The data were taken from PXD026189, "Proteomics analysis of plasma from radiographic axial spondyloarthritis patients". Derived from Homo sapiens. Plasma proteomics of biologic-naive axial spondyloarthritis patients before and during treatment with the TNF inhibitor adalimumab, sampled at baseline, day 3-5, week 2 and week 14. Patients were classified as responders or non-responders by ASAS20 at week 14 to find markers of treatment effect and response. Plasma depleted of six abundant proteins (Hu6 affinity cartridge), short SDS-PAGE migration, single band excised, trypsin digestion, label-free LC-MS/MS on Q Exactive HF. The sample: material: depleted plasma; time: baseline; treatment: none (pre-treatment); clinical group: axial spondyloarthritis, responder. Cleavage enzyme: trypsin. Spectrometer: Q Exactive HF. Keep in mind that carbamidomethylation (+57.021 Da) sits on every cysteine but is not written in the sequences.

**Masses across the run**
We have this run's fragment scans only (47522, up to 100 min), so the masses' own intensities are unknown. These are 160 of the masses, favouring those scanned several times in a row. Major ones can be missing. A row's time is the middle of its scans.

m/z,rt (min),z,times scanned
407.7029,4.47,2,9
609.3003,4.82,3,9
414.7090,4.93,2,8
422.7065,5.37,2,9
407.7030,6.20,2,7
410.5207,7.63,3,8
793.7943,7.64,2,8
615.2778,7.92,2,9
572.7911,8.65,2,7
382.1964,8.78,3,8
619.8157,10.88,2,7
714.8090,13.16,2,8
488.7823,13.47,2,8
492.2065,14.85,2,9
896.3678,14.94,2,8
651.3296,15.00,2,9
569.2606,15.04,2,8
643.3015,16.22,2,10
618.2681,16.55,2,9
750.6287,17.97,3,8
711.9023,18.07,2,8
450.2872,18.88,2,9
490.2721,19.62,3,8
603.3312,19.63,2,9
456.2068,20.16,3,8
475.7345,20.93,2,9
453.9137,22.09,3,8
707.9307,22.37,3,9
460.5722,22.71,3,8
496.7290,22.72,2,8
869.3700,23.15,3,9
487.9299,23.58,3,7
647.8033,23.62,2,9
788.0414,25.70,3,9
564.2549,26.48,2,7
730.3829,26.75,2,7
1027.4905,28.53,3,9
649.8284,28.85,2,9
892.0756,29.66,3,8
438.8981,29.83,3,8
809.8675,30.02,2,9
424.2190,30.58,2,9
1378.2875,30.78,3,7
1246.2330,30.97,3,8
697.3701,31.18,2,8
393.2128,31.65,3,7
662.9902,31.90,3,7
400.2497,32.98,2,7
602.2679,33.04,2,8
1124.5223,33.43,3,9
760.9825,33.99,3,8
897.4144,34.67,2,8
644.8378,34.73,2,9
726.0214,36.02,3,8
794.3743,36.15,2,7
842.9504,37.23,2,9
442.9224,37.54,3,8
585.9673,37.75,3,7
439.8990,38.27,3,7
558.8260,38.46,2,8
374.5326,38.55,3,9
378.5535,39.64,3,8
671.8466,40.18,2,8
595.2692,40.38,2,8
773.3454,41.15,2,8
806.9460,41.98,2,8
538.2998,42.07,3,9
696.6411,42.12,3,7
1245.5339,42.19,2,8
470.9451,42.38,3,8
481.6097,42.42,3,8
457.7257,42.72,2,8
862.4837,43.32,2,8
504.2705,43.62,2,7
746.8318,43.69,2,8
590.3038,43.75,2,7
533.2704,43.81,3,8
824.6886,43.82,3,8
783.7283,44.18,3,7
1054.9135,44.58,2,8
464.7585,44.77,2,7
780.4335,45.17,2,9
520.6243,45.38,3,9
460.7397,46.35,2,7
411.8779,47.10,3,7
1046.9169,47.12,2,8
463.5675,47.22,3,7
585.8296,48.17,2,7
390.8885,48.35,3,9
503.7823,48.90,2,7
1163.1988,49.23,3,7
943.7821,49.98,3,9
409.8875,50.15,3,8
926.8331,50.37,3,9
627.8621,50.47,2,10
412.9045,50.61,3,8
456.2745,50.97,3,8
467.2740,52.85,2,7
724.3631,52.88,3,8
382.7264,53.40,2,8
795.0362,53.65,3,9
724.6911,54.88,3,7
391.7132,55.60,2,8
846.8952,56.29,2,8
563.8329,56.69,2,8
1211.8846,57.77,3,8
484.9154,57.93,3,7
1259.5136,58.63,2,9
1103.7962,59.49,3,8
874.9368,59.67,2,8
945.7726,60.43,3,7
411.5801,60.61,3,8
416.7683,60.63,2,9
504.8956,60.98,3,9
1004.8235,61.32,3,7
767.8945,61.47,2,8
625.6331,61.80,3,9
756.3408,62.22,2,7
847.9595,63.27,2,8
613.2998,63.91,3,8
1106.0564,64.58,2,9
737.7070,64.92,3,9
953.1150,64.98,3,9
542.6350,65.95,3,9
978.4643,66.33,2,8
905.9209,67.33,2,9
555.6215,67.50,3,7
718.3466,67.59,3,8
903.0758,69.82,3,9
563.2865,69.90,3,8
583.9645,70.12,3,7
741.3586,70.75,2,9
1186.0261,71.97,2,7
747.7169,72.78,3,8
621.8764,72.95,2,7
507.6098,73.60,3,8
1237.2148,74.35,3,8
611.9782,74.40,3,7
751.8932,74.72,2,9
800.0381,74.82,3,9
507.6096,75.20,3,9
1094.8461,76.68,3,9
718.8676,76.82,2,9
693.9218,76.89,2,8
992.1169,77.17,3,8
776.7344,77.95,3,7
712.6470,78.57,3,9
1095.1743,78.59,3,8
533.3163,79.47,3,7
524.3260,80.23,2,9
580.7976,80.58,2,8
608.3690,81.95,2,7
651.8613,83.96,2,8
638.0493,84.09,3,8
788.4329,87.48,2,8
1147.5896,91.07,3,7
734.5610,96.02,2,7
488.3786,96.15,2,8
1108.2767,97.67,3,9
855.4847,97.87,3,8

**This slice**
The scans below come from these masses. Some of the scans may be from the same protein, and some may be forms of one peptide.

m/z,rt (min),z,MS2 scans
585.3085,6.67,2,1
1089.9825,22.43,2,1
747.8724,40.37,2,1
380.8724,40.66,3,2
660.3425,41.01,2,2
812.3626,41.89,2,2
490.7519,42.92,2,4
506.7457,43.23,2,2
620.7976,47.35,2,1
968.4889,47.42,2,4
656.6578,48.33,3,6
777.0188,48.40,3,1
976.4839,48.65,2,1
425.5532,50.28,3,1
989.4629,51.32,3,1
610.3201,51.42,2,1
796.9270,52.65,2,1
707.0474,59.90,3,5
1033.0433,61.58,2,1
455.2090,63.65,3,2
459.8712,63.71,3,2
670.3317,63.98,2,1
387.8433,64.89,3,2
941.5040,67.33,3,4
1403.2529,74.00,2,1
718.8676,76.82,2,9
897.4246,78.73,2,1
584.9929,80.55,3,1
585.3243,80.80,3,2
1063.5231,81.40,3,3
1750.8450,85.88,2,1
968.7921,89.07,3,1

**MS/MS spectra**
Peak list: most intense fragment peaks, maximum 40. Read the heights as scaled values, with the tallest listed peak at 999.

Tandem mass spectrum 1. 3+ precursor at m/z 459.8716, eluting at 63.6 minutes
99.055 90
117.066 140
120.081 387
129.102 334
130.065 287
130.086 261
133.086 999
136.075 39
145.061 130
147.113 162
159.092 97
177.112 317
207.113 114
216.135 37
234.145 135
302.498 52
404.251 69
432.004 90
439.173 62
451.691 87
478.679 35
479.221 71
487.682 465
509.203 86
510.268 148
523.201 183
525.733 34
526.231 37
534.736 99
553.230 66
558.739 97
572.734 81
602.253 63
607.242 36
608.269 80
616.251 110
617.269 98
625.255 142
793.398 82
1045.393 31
Assignments: y1+ 147.113, y2+ 234.145, y4+ 404.251, y9++ 479.221, b2+ 145.061, b10+ 1045.393, y1-H2O+ 129.102, y1-NH3+ 130.086, y2-H2O+ 216.135, y10-H2O++ 534.736, y11-H2O++ 608.269, a2+ 117.066, Imm-F 120.081
Best match: GSFEFPVGDAVSK, carrying a calcium ion in place of two protons (+37.947 Da) at an undetermined site
Chance of being right: 90%
Alternative assignments: nothing close
From: Complement C4-A (C4A, P0C0L4) (or a close relative)

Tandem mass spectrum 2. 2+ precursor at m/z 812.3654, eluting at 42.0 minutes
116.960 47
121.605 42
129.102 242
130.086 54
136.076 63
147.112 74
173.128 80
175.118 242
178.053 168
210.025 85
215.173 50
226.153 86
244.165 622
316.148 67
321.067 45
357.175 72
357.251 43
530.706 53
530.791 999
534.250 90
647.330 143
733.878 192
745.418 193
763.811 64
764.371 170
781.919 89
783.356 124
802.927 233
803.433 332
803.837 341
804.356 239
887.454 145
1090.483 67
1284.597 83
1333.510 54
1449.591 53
Assignments: y1+ 175.118, y4+ 534.250, y5+ 647.330, y6+ 803.433, y9++ 530.791, b2+ 321.067, b9+ 1090.483, b12+ 1449.591, y7-NH3+ 887.454, p-NH3++ 803.837
Best match: CCQDGVTRLPMMR
Chance of being right: 99%
Alternative assignments: nothing close
From: Complement C4-A (C4A, P0C0L4) (or a close relative)

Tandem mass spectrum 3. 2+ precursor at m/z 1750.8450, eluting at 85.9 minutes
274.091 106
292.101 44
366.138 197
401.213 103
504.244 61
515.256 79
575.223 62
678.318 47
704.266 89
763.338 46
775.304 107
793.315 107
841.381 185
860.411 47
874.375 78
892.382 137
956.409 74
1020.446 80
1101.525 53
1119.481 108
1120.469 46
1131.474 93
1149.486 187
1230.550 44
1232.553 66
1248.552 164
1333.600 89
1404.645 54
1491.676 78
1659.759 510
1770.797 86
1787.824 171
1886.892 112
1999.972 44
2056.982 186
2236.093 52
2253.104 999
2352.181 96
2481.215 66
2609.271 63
Assignments: y3+ 401.213, y4+ 515.256, y5+ 678.318, y6+ 841.381, y7+ 956.409, y8+ 1119.481, y9+ 1232.553, y10+ 1333.600, y11+ 1404.645, y12+ 1491.676, y14+ 1659.759, y15+ 1787.824, y16+ 1886.892, y17+ 1999.972, y18+ 2056.982, y20+ 2253.104, y21+ 2352.181, y22+ 2481.215, y23+ 2609.271, b7+ 793.315, b8+ 892.382, b9+ 1020.446, b10+ 1149.486, b11+ 1248.552, y15-NH3+ 1770.797, y20-NH3+ 2236.093, b5-H2O+ 575.223, b6-H2O+ 704.266, b7-H2O+ 775.304, b8-H2O+ 874.375, b10-H2O+ 1131.474, b11-H2O+ 1230.550
Best match: ECVGFEAVQEVPVGLVQPASATLYDYYNPER
Chance of being right: 99%
Alternative assignments: nothing close
From: Complement C4-A (C4A, P0C0L4) (or a close relative)

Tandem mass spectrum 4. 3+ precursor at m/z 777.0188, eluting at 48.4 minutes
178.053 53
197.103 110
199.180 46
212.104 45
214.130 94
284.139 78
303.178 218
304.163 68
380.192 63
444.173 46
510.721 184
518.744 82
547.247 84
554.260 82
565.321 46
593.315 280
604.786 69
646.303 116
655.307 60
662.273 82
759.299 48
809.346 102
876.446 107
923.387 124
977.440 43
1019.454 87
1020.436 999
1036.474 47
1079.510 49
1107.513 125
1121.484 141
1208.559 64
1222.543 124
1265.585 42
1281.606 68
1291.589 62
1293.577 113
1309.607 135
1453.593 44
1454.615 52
Assignments: y2+ 303.178, y4+ 547.247, y5+ 662.273, y6+ 809.346, y7+ 923.387, y8+ 1020.436, y8++ 510.721, y9+ 1121.484, y10+ 1222.543, y11+ 1293.577, y12+ 1453.593, b2+ 214.130, b6+ 593.315, b8+ 876.446, b9+ 1036.474, b9++ 518.744, b10+ 1107.513, b10++ 554.260, b11+ 1208.559, b11++ 604.786, b12+ 1309.607, b12++ 655.307, b2-NH3+ 197.103, b9-NH3+ 1019.454, b12-H2O+ 1291.589, b12-H2O++ 646.303, a6+ 565.321, a12+ 1281.606, internal PN 212.104, internal PW 284.139, internal PGPQ 380.192, internal PWC 444.173
Best match: GRPGPQPWCATTPNFDQ(deam)DQR
Chance of being right: 80%
Alternative assignments: GRPGPQPWCATTPNFDQDQ(deam)R (15%)
Same sequence; the site is what is uncertain.
From: Coagulation factor XII (F12, P00748)

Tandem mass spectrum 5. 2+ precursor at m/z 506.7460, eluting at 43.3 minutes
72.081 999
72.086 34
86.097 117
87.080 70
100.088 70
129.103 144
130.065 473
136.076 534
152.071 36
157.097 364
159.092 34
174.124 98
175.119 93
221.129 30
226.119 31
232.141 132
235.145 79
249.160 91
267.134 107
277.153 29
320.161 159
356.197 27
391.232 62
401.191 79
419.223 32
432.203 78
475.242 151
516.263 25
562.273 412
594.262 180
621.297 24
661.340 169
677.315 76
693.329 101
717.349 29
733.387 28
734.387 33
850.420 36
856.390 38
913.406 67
Assignments: no ion series assigned
Best match: none found

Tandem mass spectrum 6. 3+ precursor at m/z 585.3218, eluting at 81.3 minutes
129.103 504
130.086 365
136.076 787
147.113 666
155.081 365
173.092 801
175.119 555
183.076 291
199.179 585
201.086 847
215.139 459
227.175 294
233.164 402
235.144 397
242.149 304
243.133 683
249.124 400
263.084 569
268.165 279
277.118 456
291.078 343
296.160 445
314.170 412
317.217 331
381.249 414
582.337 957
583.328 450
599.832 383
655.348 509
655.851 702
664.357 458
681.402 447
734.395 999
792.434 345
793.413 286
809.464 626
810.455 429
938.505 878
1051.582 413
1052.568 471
Assignments: y1+ 147.113, y3+ 317.217, y5+ 582.337, y6+ 681.402, y7+ 809.464, y8+ 938.505, y9+ 1051.582, y10++ 599.832, y11++ 664.357, b2+ 201.086, b3+ 314.170, b11++ 655.348, y1-H2O+ 129.103, y1-NH3+ 130.086, y7-NH3+ 792.434, y11-NH3++ 655.851, b2-H2O+ 183.076, b3-H2O+ 296.160, a2+ 173.092, internal LI-CO 199.179, internal IQ(deam)-CO 215.139, internal LI 227.175, internal IQ(deam) 243.133, internal Q(deam)F-CO 249.124, internal Q(deam)F 277.118
Best match: EALIQ(deam)FLEQVHQGIK
Chance of being right: 95%
Alternative assignments: nothing close
From: Carboxypeptidase N catalytic chain (CPN1, P15169)

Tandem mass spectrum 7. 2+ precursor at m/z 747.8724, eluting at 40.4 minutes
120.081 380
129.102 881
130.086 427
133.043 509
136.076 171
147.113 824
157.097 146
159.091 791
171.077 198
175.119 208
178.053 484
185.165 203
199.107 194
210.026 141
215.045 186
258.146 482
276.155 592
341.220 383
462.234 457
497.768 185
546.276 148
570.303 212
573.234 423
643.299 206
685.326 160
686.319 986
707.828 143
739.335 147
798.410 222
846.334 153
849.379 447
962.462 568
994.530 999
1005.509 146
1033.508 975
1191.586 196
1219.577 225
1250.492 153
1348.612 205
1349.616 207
Assignments: y1+ 147.113, y2+ 276.155, y3+ 462.234, b9+ 849.379, b10+ 962.462, b11+ 1033.508, b12+ 1219.577, b13+ 1348.612, y1-H2O+ 129.102, y1-NH3+ 130.086, y2-H2O+ 258.146, a11+ 1005.509, a12+ 1191.586, Imm-Y 136.076, Imm-W 159.091, b13+ isotope 1349.616
Best match: GGRSEYGAALAWEK
Chance of being right: 90%
Alternative assignments: nothing close
From: Complement component C6 (C6, P13671)

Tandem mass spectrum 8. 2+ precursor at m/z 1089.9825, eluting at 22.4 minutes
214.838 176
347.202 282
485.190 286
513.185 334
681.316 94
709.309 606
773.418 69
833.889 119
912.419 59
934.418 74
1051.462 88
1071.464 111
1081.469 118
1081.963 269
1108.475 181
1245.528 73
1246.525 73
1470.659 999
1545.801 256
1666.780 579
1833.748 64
Assignments: y3+ 347.202, y10+ 1051.462, y11+ 1108.475, y12+ 1245.528, y14+ 1470.659, y16+ 1666.780, y16++ 833.889, b4+ 513.185, b6+ 709.309, b8+ 934.418, b9+ 1071.464, a4+ 485.190, a6+ 681.316, p-NH3++ 1081.469, p-NH3++ isotope 1081.963, y12+ isotope 1246.525
Best match: TCNHPVPQHGGPFCAGDATR
Chance of being right: 90%
Alternative assignments: nothing close
From: Properdin (CFP, P27918)

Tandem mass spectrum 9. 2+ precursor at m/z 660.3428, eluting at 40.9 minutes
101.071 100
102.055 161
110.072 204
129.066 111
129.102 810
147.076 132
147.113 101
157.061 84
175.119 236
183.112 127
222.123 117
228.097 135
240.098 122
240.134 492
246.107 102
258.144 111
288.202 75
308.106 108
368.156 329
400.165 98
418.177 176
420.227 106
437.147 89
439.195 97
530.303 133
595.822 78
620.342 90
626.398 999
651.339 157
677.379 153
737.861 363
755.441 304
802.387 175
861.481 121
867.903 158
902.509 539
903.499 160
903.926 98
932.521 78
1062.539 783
Assignments: y1+ 175.119, y2+ 288.202, y5+ 626.398, y6+ 755.441, y7+ 902.509, y8+ 1062.539, y9++ 595.822, b2+ 258.144, b3+ 418.177, b2-H2O+ 240.134, b3-H2O+ 400.165, a1+ 102.055, p-H2O++ 651.339, internal CF 308.106, internal CFE 437.147, Imm-Q 101.071
Best match: EKCFEPQLLR
Chance of being right: 99%
Alternative assignments: nothing close
From: Coagulation factor XII (F12, P00748)

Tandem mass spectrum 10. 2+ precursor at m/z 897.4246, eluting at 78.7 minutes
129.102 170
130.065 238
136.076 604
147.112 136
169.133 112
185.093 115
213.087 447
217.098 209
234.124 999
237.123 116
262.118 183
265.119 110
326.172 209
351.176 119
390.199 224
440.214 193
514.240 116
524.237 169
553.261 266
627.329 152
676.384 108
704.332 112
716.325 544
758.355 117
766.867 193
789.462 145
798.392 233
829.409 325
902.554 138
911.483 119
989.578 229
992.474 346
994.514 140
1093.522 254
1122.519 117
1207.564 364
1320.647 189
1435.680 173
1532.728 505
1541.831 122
Assignments: y1+ 147.112, y3+ 390.199, y4+ 553.261, y5+ 716.325, y6+ 829.409, y7+ 992.474, y8+ 1093.522, y9+ 1207.564, y10+ 1320.647, y11+ 1435.680, y12+ 1532.728, y12++ 766.867, b2+ 262.118, y1-H2O+ 129.102, y12-NH3++ 758.355, a2+ 234.124, internal PD-CO 185.093, internal PD 213.087, internal TY-CO 237.123, internal TY 265.119, internal PDL 326.172, internal PDLN 440.214, Imm-Y 136.076
Best match: NFPDLNTYIYYNEK
Chance of being right: 99%
Alternative assignments: nothing close
From: Carboxypeptidase N catalytic chain (CPN1, P15169)

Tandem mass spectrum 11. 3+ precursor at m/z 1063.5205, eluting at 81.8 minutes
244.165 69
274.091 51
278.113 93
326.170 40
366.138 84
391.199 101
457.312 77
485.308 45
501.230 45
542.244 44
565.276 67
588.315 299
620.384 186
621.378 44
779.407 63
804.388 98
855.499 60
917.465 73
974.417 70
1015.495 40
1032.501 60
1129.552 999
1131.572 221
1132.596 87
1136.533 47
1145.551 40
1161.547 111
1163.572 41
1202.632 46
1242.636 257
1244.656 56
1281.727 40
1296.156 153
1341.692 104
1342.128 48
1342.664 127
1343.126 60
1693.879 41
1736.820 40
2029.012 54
Assignments: no ion series assigned
Best match: no peptide assigned

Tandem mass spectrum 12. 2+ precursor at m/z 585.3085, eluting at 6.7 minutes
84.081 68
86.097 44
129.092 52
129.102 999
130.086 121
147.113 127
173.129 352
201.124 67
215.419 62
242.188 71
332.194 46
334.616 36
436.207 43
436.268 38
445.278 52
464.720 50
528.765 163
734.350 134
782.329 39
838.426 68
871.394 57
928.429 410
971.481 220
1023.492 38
Assignments: y1+ 147.113, y3+ 332.194, y4+ 445.278, y6+ 734.350, y7+ 871.394, y7++ 436.207, y8+ 928.429, y8++ 464.720, y9++ 528.765, b2+ 242.188, b4+ 436.268, b7+ 838.426, b9+ 1023.492, y1-H2O+ 129.102, y1-NH3+ 130.086, Imm-K-NH3 84.081, Imm-L/I 86.097
Best match: LKGHCQ(deam)LGQK
Chance of being right: 99%
Alternative assignments: nothing close
From: Complement component C6 (C6, P13671)

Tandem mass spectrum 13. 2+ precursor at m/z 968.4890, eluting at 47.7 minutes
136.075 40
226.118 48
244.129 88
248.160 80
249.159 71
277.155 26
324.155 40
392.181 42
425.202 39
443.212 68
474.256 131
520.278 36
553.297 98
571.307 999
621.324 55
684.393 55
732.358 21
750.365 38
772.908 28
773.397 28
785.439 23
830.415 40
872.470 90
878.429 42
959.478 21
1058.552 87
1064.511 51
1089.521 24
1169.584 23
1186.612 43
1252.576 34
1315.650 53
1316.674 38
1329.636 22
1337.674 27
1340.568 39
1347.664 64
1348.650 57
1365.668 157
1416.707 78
Assignments: y2+ 248.160, y4+ 474.256, y5+ 571.307, y6+ 684.393, y7+ 785.439, y8+ 872.470, y9+ 1058.552, y10+ 1186.612, y11+ 1315.650, y12+ 1416.707, y13++ 772.908, y14++ 830.415, b2+ 277.155, b3+ 392.181, b4+ 520.278, b5+ 621.324, b6+ 750.365, b7+ 878.429, b8+ 1064.511, b10+ 1252.576, b11+ 1365.668, y5-H2O+ 553.297, y10-NH3+ 1169.584, b6-H2O+ 732.358, b11-H2O+ 1347.664, b11-NH3+ 1348.650, a2+ 249.159, a11+ 1337.674, p-H2O++ 959.478, internal DK 244.129, internal PPE 324.155, internal PPET 425.202, Imm-Y 136.075
Best match: YLDKTEQWSTLPPETK
Chance of being right: 99%
Alternative assignments: nothing close
From: Complement C4-A (C4A, P0C0L4) (or a close relative)

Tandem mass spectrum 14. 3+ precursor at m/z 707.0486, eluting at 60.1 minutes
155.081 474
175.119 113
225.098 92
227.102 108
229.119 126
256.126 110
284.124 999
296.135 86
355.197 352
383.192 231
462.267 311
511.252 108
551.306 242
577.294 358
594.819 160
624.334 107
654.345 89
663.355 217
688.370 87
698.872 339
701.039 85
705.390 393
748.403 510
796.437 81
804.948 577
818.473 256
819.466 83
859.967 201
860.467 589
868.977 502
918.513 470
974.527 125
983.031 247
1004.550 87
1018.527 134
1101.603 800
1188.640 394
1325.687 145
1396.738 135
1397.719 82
Assignments: y1+ 175.119, y4+ 462.267, y5+ 577.294, y6+ 705.390, y7+ 818.473, y8+ 1004.550, y9+ 1101.603, y9++ 551.306, y10+ 1188.640, y10++ 594.819, y11+ 1325.687, y11++ 663.355, y12+ 1396.738, y12++ 698.872, y13++ 748.403, y14++ 804.948, y15++ 868.977, y16++ 918.513, y17++ 983.031, b2+ 155.081, b3+ 284.124, b4+ 383.192, b5+ 511.252, b6+ 624.334, b10+ 1018.527, y6-NH3+ 688.370, y11-H2O++ 654.345, y14-NH3++ 796.437, y15-H2O++ 859.967, y15-NH3++ 860.467, y17-NH3++ 974.527, b13-NH3+ 1397.719, a3+ 256.126, a4+ 355.197, p-H2O+++ 701.039, internal HS 225.098, internal PE 227.102, internal EV 229.119, internal AHS 296.135
Best match: GPEVQLVAHSPWLKDSLSR
Chance of being right: 99%
Alternative assignments: nothing close
From: Complement C4-A (C4A, P0C0L4) (or a close relative)

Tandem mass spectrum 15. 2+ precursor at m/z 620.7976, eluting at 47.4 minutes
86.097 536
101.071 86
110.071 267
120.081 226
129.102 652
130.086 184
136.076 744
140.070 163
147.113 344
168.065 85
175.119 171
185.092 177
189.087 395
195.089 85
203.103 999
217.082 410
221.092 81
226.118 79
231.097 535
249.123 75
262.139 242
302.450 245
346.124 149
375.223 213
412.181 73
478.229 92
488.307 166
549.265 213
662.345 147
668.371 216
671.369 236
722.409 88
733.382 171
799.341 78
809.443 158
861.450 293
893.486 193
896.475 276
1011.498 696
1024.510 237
Assignments: y1+ 147.113, y3+ 478.229, y4+ 549.265, y5+ 662.345, y6+ 733.382, y8+ 861.450, y9+ 1024.510, b2+ 217.082, y1-H2O+ 129.102, y1-NH3+ 130.086, a2+ 189.087, Imm-L/I 86.097, Imm-Y 136.076
Best match: SEYGAALAW(ox)EK
Chance of being right: 75%
Alternative assignments: nothing close
From: Complement component C6 (C6, P13671), if the peptide is right

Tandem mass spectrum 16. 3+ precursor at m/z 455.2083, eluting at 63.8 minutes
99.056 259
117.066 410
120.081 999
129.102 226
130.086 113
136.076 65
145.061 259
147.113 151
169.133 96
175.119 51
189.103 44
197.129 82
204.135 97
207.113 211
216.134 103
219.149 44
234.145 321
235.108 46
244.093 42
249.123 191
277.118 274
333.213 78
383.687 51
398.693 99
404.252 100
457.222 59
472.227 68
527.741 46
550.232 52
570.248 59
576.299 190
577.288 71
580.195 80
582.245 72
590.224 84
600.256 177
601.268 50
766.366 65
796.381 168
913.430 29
Relative to scan 1, the neutral mass is about 13.99 Da lighter. The peaks in common include that scan's b2+, y1+, y2+ and y4+. Shifted by that mass, divided by the ion's charge: scan 1's y9++ to 472.227.
Assignments: y1+ 147.113, y2+ 234.145, y3+ 333.213, y4+ 404.252, y6+ 600.256, y8+ 796.381, y8++ 398.693, y9++ 472.227, b2+ 145.061, y1-H2O+ 129.102, y1-NH3+ 130.086, y2-H2O+ 216.134, y6-H2O+ 582.245, y10-H2O++ 527.741, b5-H2O+ 550.232, a2+ 117.066, internal PV-CO 169.133, internal PV 197.129, internal SF-CO 207.113, internal SF 235.108, internal FE-CO 249.123, internal FE 277.118, Imm-F 120.081
Best match: GSFEFPVGDAVSK and an aluminium ion in place of three protons (+23.958 Da), position not fixed by the fragments
Chance of being right: 90%
Alternative assignments: nothing close
From: Complement C4-A (C4A, P0C0L4) (or a close relative)

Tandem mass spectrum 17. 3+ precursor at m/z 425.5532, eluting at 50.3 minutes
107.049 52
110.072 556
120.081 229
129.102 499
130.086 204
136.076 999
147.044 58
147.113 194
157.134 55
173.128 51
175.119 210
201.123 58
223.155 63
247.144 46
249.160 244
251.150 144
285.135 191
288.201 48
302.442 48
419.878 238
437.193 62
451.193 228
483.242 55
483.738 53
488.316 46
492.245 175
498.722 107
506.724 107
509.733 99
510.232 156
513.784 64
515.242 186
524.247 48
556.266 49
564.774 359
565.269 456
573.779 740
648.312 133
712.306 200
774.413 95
Assignments: no ion series assigned
Best match: no confident match

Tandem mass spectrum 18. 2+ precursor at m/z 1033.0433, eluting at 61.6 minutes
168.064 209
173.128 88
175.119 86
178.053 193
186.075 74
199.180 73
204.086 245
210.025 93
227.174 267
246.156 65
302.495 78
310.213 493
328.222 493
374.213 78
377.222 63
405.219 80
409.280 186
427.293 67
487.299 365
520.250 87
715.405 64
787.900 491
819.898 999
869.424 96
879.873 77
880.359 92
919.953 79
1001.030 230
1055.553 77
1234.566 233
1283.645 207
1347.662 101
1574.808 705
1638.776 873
Assignments: y1+ 175.119, y2+ 246.156, y3+ 374.213, y4+ 487.299, y6+ 715.405, y10+ 1234.566, y11+ 1347.662, y14+ 1638.776, y14++ 819.898, y15++ 869.424, y16++ 919.953, b2+ 227.174, b3+ 328.222, b4+ 427.293, y14-CH4SO++ 787.900, b3-H2O+ 310.213, b4-H2O+ 409.280, a2+ 199.180, internal PGHLD 520.250
Best match: ILTVPGHLDEM(ox)QLDIQAR
Chance of being right: 99%
Alternative assignments: nothing close
From: Complement C4-A (C4A, P0C0L4) (or a close relative)

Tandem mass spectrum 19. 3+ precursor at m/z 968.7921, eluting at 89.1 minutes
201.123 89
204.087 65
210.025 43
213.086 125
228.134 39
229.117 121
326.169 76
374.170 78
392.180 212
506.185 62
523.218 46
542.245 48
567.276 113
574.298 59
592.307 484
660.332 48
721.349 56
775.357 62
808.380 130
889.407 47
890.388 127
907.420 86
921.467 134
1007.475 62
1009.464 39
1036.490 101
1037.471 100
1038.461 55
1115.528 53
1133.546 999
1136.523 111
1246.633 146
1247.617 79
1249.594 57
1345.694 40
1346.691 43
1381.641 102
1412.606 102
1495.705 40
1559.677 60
Assignments: y5+ 592.307, y6+ 721.349, y7+ 808.380, y8+ 921.467, y9+ 1036.490, y10+ 1133.546, y10++ 567.276, y11+ 1246.633, y12+ 1345.694, b2+ 229.117, b3+ 392.180, b4+ 523.218, b8+ 907.420, b12+ 1412.606, b13+ 1559.677, y5-H2O+ 574.298, y10-H2O+ 1115.528, b3-H2O+ 374.170, b8-H2O+ 889.407, a2+ 201.123, internal PD 213.086, internal IPD 326.169, internal FQDD 506.185, internal PDISE 542.245, internal PSSIFQ 660.332, y12+ isotope 1346.691
Best match: EVYMPSSIFQDDFVIPDISEPGTW(kyn)K
Chance of being right: 85%
Alternative assignments: nothing close
From: Complement C4-A (C4A, P0C0L4) (or a close relative)

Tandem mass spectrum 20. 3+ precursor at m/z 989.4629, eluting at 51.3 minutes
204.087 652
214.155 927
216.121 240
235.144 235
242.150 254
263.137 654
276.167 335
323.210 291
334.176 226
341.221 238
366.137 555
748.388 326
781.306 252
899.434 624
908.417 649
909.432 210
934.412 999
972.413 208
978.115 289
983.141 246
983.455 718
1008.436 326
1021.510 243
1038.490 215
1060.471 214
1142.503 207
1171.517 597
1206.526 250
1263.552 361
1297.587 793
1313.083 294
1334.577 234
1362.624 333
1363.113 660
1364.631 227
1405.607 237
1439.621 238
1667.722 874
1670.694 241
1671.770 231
Assignments: y2+ 276.167, y6+ 748.388, y7+ 908.417, y8+ 1021.510, y16++ 1060.471, y19++ 1263.552, y20++ 1313.083, y21++ 1362.624, b2+ 242.150, b3+ 341.221, b3-H2O+ 323.210, a2+ 214.155, p-H2O+++ 983.141, p-NH3+++ 983.455
Best match: QIVVDKYYQENFCEQICSKQETR at M+1
Chance of being right: 80%
Alternative assignments: QIVVDKYYQENFCEQ(deam)ICSKQETR (5%)
A deamidated peptide is hard to tell from a heavier isotope of the unmodified one.
From: Complement component C6 (C6, P13671)

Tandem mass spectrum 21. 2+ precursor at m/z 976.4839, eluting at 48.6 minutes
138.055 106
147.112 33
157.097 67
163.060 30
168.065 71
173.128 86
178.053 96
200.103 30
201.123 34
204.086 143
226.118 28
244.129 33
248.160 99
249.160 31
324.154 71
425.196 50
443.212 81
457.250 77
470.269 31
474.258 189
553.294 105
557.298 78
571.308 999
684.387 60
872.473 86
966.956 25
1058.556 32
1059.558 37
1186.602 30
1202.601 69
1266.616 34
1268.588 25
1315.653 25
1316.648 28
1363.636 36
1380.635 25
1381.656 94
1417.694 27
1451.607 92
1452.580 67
Assignments: no ion series assigned
Best match: unidentified

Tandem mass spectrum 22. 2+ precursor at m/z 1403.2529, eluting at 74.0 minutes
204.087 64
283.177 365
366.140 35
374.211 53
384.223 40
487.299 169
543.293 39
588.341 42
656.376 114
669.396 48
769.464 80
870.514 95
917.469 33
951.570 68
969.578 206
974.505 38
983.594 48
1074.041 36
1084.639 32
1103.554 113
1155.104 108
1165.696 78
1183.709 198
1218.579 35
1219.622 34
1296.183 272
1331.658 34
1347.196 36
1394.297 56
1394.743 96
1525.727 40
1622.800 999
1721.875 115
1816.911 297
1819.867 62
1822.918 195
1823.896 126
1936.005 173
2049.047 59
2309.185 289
Assignments: y3+ 374.211, y4+ 487.299, y8+ 974.505, y9+ 1103.554, y10+ 1218.579, y11+ 1331.658, y13+ 1525.727, y14+ 1622.800, y15+ 1721.875, y16+ 1822.918, y17+ 1936.005, y18+ 2049.047, y20+ 2309.185, y20++ 1155.104, y23++ 1296.183, b8+ 870.514, b9+ 983.594, b10+ 1084.639, b11+ 1183.709, b13++ 669.396, b11-H2O+ 1165.696, p-NH3++ 1394.743, internal PGK 283.177, internal TPGK 384.223, internal PGKPY 543.293, internal PYILT 588.341, internal PGKPYI 656.376
Best match: ITPGKPYILTVPGHLDEMQLDIQAR
Chance of being right: 99%
Alternative assignments: nothing close
From: Complement C4-A (C4A, P0C0L4) (or a close relative)

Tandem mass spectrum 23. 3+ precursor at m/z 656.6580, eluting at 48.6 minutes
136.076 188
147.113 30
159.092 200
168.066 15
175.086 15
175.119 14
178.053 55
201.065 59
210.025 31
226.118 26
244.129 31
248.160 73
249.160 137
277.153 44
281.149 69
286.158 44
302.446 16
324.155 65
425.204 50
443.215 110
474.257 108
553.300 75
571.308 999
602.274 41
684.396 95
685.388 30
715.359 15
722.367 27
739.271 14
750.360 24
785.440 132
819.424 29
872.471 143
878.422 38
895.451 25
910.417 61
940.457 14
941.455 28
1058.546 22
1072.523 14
Against scan 13, this peptide measures about 31.99 Da heavier. Shared peaks include that scan's b6+, b7+, y2+, y4+, y5+, y6+, y7+ and y8+.
Assignments: y1+ 147.113, y2+ 248.160, y4+ 474.257, y5+ 571.308, y5++ 286.158, y6+ 684.396, y7+ 785.440, y8+ 872.471, b2+ 277.153, b6+ 750.360, b7+ 878.422, y5-H2O+ 553.300, y9-H2O+ 1072.523, a2+ 249.160, a6+ 722.367, internal DK 244.129, internal PPE 324.155, internal PPET 425.204, Imm-Y 136.076, Imm-W 159.092
Best match: YLDKTEQW(diox)STLPPETK
Chance of being right: 70%
Alternative assignments: nothing close
From: Complement C4-A (C4A, P0C0L4) (or a close relative), if the peptide is right

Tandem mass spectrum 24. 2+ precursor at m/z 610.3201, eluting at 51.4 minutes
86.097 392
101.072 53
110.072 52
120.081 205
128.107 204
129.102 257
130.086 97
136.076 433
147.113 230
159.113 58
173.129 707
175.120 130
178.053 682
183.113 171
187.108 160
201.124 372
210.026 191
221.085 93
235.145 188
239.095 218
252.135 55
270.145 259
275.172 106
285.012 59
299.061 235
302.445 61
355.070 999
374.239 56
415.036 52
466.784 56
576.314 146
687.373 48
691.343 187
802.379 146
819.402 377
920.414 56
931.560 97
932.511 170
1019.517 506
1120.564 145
Assignments: y1+ 147.113, y2+ 275.172, y3+ 374.239, y4+ 576.314, y5+ 691.343, y6+ 819.402, y8+ 1019.517, y9+ 1120.564, b2+ 201.124, y1-H2O+ 129.102, y1-NH3+ 130.086, y6-NH3+ 802.379, b2-H2O+ 183.113, b3-H2O+ 270.145, a2+ 173.129, Imm-L/I 86.097, Imm-Q 101.072
Best match: VTSIQDW(ox)VQK
Chance of being right: 90%
Alternative assignments: nothing close
From: Haptoglobin (HP, P00738)

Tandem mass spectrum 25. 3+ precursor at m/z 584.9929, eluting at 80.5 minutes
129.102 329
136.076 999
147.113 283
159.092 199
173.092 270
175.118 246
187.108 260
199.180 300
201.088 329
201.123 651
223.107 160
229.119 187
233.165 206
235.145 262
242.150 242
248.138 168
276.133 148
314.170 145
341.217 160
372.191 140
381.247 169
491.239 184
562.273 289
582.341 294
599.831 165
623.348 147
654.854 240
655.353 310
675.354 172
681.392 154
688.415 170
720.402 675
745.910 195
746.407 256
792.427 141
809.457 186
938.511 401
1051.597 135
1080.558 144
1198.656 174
Against scan 6, this peptide measures about 0.99 Da lighter. Recurring here: that scan's b3+, y1+, y5+, y6+, y7+, y8+, y9+ and y10++. Moved by the same mass, divided by the ion's charge: scan 6's b11++ to 654.854.
Assignments: y1+ 147.113, y5+ 582.341, y6+ 681.392, y7+ 809.457, y8+ 938.511, y9+ 1051.597, y10+ 1198.656, y10++ 599.831, y12++ 720.402, b2+ 201.088, b3+ 314.170, b11++ 654.854, y1-H2O+ 129.102, y7-NH3+ 792.427, y11-NH3++ 655.353, a2+ 173.092
Best match: EALIQFLEQVHQGIK
Chance of being right: 99%
Alternative assignments: nothing close
From: Carboxypeptidase N catalytic chain (CPN1, P15169)

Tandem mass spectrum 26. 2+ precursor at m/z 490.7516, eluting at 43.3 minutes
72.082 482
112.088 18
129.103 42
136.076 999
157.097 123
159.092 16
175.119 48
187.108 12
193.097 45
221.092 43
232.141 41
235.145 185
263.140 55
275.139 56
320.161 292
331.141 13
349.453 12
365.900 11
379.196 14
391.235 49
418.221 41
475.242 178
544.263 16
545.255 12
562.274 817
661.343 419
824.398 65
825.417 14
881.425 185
Assignments: y1+ 175.119, y2+ 232.141, y3+ 418.221, y4+ 475.242, y5+ 562.274, y6+ 661.343, y8+ 881.425, b2+ 157.097, b3+ 320.161, y5-H2O+ 544.263, a2+ 129.103, internal VS 187.108, internal GY-CO 193.097, internal GY 221.092, internal YV-CO 235.145, internal YV 263.140, internal SGW 331.141, Imm-V 72.082, Imm-R-NH3 112.088, Imm-Y 136.076, Imm-W 159.092
Best match: VGYVSGWGR
Chance of being right: 99%
Alternative assignments: nothing close
From: Haptoglobin (HP, P00738)

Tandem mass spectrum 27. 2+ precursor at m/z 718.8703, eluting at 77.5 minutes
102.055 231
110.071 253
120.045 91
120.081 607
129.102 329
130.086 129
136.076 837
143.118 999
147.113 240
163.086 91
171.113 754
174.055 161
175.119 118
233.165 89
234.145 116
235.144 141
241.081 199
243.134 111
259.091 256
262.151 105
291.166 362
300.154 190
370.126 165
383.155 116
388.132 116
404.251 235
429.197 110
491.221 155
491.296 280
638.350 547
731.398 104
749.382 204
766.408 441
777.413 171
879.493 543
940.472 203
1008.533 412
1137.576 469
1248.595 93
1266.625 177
Assignments: y1+ 147.113, y2+ 234.145, y3+ 291.166, y4+ 404.251, y6+ 638.350, y7+ 766.408, y8+ 879.493, y9+ 1008.533, y10+ 1137.576, y11+ 1266.625, b2+ 171.113, b3+ 300.154, b4+ 429.197, y1-H2O+ 129.102, y1-NH3+ 130.086, y7-NH3+ 749.382, a2+ 143.118, internal EE-H2O 241.081, internal LE 243.134, internal EE 259.091, internal EEE-H2O 370.126, internal EEE 388.132, Imm-E 102.055, Imm-F 120.081
Best match: GLEEELQFSLGSK
Chance of being right: 99%
Alternative assignments: nothing close
From: Complement C4-A (C4A, P0C0L4) (or a close relative)

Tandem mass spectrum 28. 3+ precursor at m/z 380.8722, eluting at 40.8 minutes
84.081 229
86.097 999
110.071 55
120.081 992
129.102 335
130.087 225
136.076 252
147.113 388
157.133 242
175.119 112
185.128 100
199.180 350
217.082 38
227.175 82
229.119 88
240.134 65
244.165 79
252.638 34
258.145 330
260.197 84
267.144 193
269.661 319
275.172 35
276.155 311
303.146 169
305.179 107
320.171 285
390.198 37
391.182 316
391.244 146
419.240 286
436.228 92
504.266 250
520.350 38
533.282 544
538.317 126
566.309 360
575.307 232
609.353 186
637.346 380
Assignments: y1+ 147.113, y2+ 276.155, y3+ 391.182, y4+ 504.266, y4++ 252.638, y5+ 575.307, b2+ 320.171, b3+ 419.240, b4+ 566.309, b5+ 637.346, y1-H2O+ 129.102, y1-NH3+ 130.087, y2-H2O+ 258.145, b2-NH3+ 303.146, a3+ 391.244, a4+ 538.317, a5+ 609.353, internal AL-CO 157.133, internal AL 185.128, internal LD 229.119, Imm-K-NH3 84.081, Imm-L/I 86.097, Imm-F 120.081, Imm-Y 136.076
Best match: YRVFALDQ(deam)K
Chance of being right: 99%
Alternative assignments: nothing close
From: Complement C4-A (C4A, P0C0L4) (or a close relative)

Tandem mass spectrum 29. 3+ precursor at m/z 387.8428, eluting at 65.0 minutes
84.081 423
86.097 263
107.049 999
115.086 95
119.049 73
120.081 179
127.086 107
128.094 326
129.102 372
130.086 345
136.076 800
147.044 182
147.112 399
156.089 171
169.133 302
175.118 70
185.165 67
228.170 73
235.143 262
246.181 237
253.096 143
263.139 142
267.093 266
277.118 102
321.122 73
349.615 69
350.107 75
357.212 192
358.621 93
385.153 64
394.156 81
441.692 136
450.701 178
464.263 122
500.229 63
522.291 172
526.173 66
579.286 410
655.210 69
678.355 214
Assignments: y1+ 147.112, y2+ 246.181, b2+ 263.139, y1-H2O+ 129.102, y1-NH3+ 130.086, y2-H2O+ 228.170, a2+ 235.143, Imm-K-NH3 84.081, Imm-L/I 86.097, Imm-F 120.081, Imm-Y 136.076
Best match: YVLPNFEVK with an iron(III) ion in place of three protons (+52.911 Da); the site is not settled
Chance of being right: 40%
Alternative assignments: nothing close
From: Complement C4-A (C4A, P0C0L4) (or a close relative), if the peptide is right

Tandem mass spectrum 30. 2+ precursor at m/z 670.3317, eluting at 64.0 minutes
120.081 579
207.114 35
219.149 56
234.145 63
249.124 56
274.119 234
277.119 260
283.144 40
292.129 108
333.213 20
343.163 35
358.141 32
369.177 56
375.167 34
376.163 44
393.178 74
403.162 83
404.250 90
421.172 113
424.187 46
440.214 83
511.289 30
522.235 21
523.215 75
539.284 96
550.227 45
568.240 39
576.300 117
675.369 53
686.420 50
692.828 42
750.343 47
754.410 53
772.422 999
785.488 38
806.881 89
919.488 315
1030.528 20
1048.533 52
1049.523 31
Relative to scan 16, the neutral mass is about 23.95 Da lighter. The peaks in common include scan 16's y2+, y3+ and y4+. Moved by the same mass: scan 16's y6+ to 576.300, y8+ to 772.422.
Assignments: y2+ 234.145, y3+ 333.213, y4+ 404.250, y6+ 576.300, y7+ 675.369, y8+ 772.422, y9+ 919.488, y10+ 1048.533, b3+ 292.129, b4+ 421.172, b5+ 568.240, y8-H2O+ 754.410, y10-H2O+ 1030.528, b3-H2O+ 274.119, b4-H2O+ 403.162, b5-H2O+ 550.227, a4+ 393.178, internal FE-CO 249.124, internal FE 277.119, internal VGDA 343.163, internal PVGD 369.177, internal FEF 424.187, internal PVGDA 440.214, internal PVGDAV 539.284, Imm-F 120.081
Best match: GSFEFPVGDAVSK
Chance of being right: 99%
Alternative assignments: nothing close
From: Complement C4-A (C4A, P0C0L4) (or a close relative)

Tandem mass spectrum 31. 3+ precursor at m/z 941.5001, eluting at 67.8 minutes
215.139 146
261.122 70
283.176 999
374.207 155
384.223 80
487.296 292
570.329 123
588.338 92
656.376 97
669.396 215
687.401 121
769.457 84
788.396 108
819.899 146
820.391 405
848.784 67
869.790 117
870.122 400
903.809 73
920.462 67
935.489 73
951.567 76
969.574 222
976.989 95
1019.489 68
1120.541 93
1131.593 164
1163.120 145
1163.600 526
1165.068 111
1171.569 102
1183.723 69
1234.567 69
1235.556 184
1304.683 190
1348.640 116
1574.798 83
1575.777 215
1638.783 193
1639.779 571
Relative to scan 22, this peptide measures about 16.99 Da heavier. Shared peaks include scan 22's b11+, b13++ and y4+. Shifted by that mass, divided by the ion's charge: that scan's y9+ to 1120.541, y10+ to 1235.556, y11+ to 1348.640, y14+ to 1639.779, y20++ to 1163.600.
Assignments: y4+ 487.296, y9+ 1120.541, y10+ 1235.556, y11+ 1348.640, y14+ 1639.779, y14++ 820.391, y16++ 920.462, y17++ 976.989, y20++ 1163.600, y23++ 1304.683, y23+++ 870.122, y24+++ 903.809, b2+ 215.139, b11+ 1183.723, b13++ 669.396, y14-CH4SO+ 1575.777, y14-CH4SO++ 788.396, y20-CH4SO++ 1131.593, p-H2O+++ 935.489, internal PY 261.122, internal PGK 283.176, internal PYI 374.207, internal TPGK 384.223, internal PYILT 588.338, internal PGKPYI 656.376
Best match: ITPGKPYILTVPGHLDEM(ox)Q(deam)LDIQAR
Chance of being right: 80%
Alternative assignments: nothing close
From: Complement C4-A (C4A, P0C0L4) (or a close relative), if the peptide is right

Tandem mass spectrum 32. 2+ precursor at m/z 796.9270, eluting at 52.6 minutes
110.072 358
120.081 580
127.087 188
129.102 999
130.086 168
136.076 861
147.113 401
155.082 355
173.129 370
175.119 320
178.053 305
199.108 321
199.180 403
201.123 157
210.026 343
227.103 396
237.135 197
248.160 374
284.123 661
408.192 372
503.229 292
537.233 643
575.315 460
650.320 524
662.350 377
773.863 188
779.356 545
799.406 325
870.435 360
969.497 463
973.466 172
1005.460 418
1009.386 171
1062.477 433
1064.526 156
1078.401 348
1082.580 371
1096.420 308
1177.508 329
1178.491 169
Relative to scan 14, this peptide measures about 526.28 Da lighter. The peaks in common include that scan's b2+ and b3+. Shifted by that mass: that scan's y9+ to 575.315 (y4+ here), y10+ to 662.350 (y5+ here), y11+ to 799.406 (y6+ here), y12+ to 870.435 (y7+ here).
Assignments: y1+ 147.113, y4+ 575.315, y5+ 662.350, y6+ 799.406, y7+ 870.435, y8+ 969.497, y9+ 1082.580, b2+ 155.082, b3+ 284.123, y1-H2O+ 129.102, y1-NH3+ 130.086, a2+ 127.087, Imm-H 110.072
Best match: GPEVQLVAHSPW(diox)LK
Chance of being right: 85%
Alternative assignments: nothing close
From: Complement C4-A (C4A, P0C0L4) (or a close relative)

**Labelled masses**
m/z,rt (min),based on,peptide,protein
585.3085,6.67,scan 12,LKGHCQ(deam)LGQK,C6
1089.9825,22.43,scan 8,TCNHPVPQHGGPFCAGDATR,CFP
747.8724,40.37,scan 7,GGRSEYGAALAWEK,C6
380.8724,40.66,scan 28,YRVFALDQ(deam)K,C4A (or a close relative)
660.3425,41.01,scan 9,EKCFEPQLLR,F12
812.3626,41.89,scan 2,CCQDGVTRLPMMR,C4A (or a close relative)
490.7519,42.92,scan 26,VGYVSGWGR,HP
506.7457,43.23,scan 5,unlabelled,-
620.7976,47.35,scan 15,SEYGAALAW(ox)EK (uncertain),"C6, if the peptide is right"
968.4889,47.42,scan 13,YLDKTEQWSTLPPETK,C4A (or a close relative)
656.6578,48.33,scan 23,YLDKTEQW(diox)STLPPETK (uncertain),"C4A (or a close relative), if the peptide is right"
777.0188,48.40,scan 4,GRPGPQPWCATTPNFDQ(deam)DQR (site uncertain),F12
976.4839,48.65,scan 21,unlabelled,-
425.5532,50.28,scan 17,unlabelled,-
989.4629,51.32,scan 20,QIVVDKYYQENFCEQICSKQETR at M+1 (uncertain),C6
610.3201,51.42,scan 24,VTSIQDW(ox)VQK,HP
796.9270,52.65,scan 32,GPEVQLVAHSPW(diox)LK,C4A (or a close relative)
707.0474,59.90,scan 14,GPEVQLVAHSPWLKDSLSR,C4A (or a close relative)
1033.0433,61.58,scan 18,ILTVPGHLDEM(ox)QLDIQAR,C4A (or a close relative)
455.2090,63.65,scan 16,GSFEFPVGDAVSK with an aluminium ion in place of three protons (+23.958 Da) (unlocalised),C4A (or a close relative)
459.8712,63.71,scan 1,GSFEFPVGDAVSK + a calcium ion in place of two protons (+37.947 Da) (site open),C4A (or a close relative)
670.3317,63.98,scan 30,GSFEFPVGDAVSK,C4A (or a close relative)
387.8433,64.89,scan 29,"YVLPNFEVK, carrying an iron(III) ion in place of three protons (+52.911 Da) at an undetermined site (only a guess)","C4A (or a close relative), if the peptide is right"
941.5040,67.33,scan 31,ITPGKPYILTVPGHLDEM(ox)Q(deam)LDIQAR (uncertain),"C4A (or a close relative), if the peptide is right"
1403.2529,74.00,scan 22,ITPGKPYILTVPGHLDEMQLDIQAR,C4A (or a close relative)
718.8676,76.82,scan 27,GLEEELQFSLGSK,C4A (or a close relative)
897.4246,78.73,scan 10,NFPDLNTYIYYNEK,CPN1
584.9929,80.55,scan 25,EALIQFLEQVHQGIK,CPN1
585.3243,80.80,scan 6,EALIQ(deam)FLEQVHQGIK,CPN1
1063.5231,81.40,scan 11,unlabelled,-
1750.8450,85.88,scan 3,ECVGFEAVQEVPVGLVQPASATLYDYYNPER,C4A (or a close relative)
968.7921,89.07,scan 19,EVYMPSSIFQDDFVIPDISEPGTW(kyn)K,C4A (or a close relative)

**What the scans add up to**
- Scans 1, 2, 3, 13, 14, 16, 18, 19, 22, 27, 28, 30 and 32: 11 peptides of Complement C4-A (C4A, P0C0L4). These scans cover residues 105-123, 158-166, 190-214, 245-269, 702-714, 917-929, 1027-1042, 1353-1365 and 1534-1564 of its 1744 residues. Each could also come from a close relative. Scans 23, 29 and 31 may belong here too.
- Scans 4 and 9: 2 peptides of Coagulation factor XII (F12, P00748). These scans cover residues 65-84 and 133-142 of its 615 residues.
- Scans 6, 10 and 25: 2 peptides of Carboxypeptidase N catalytic chain (CPN1, P15169). These scans cover residues 162-175 and 329-343 of its 458 residues.
- Scans 7, 12 and 20: 3 peptides of Complement component C6 (C6, P13671). These scans cover residues 49-71, 446-459 and 769-778 of its 934 residues. Scan 15 may belong here too.
- Scans 24 and 26: 2 peptides of Haptoglobin (HP, P00738). These scans cover residues 278-286 and 392-401 of its 406 residues.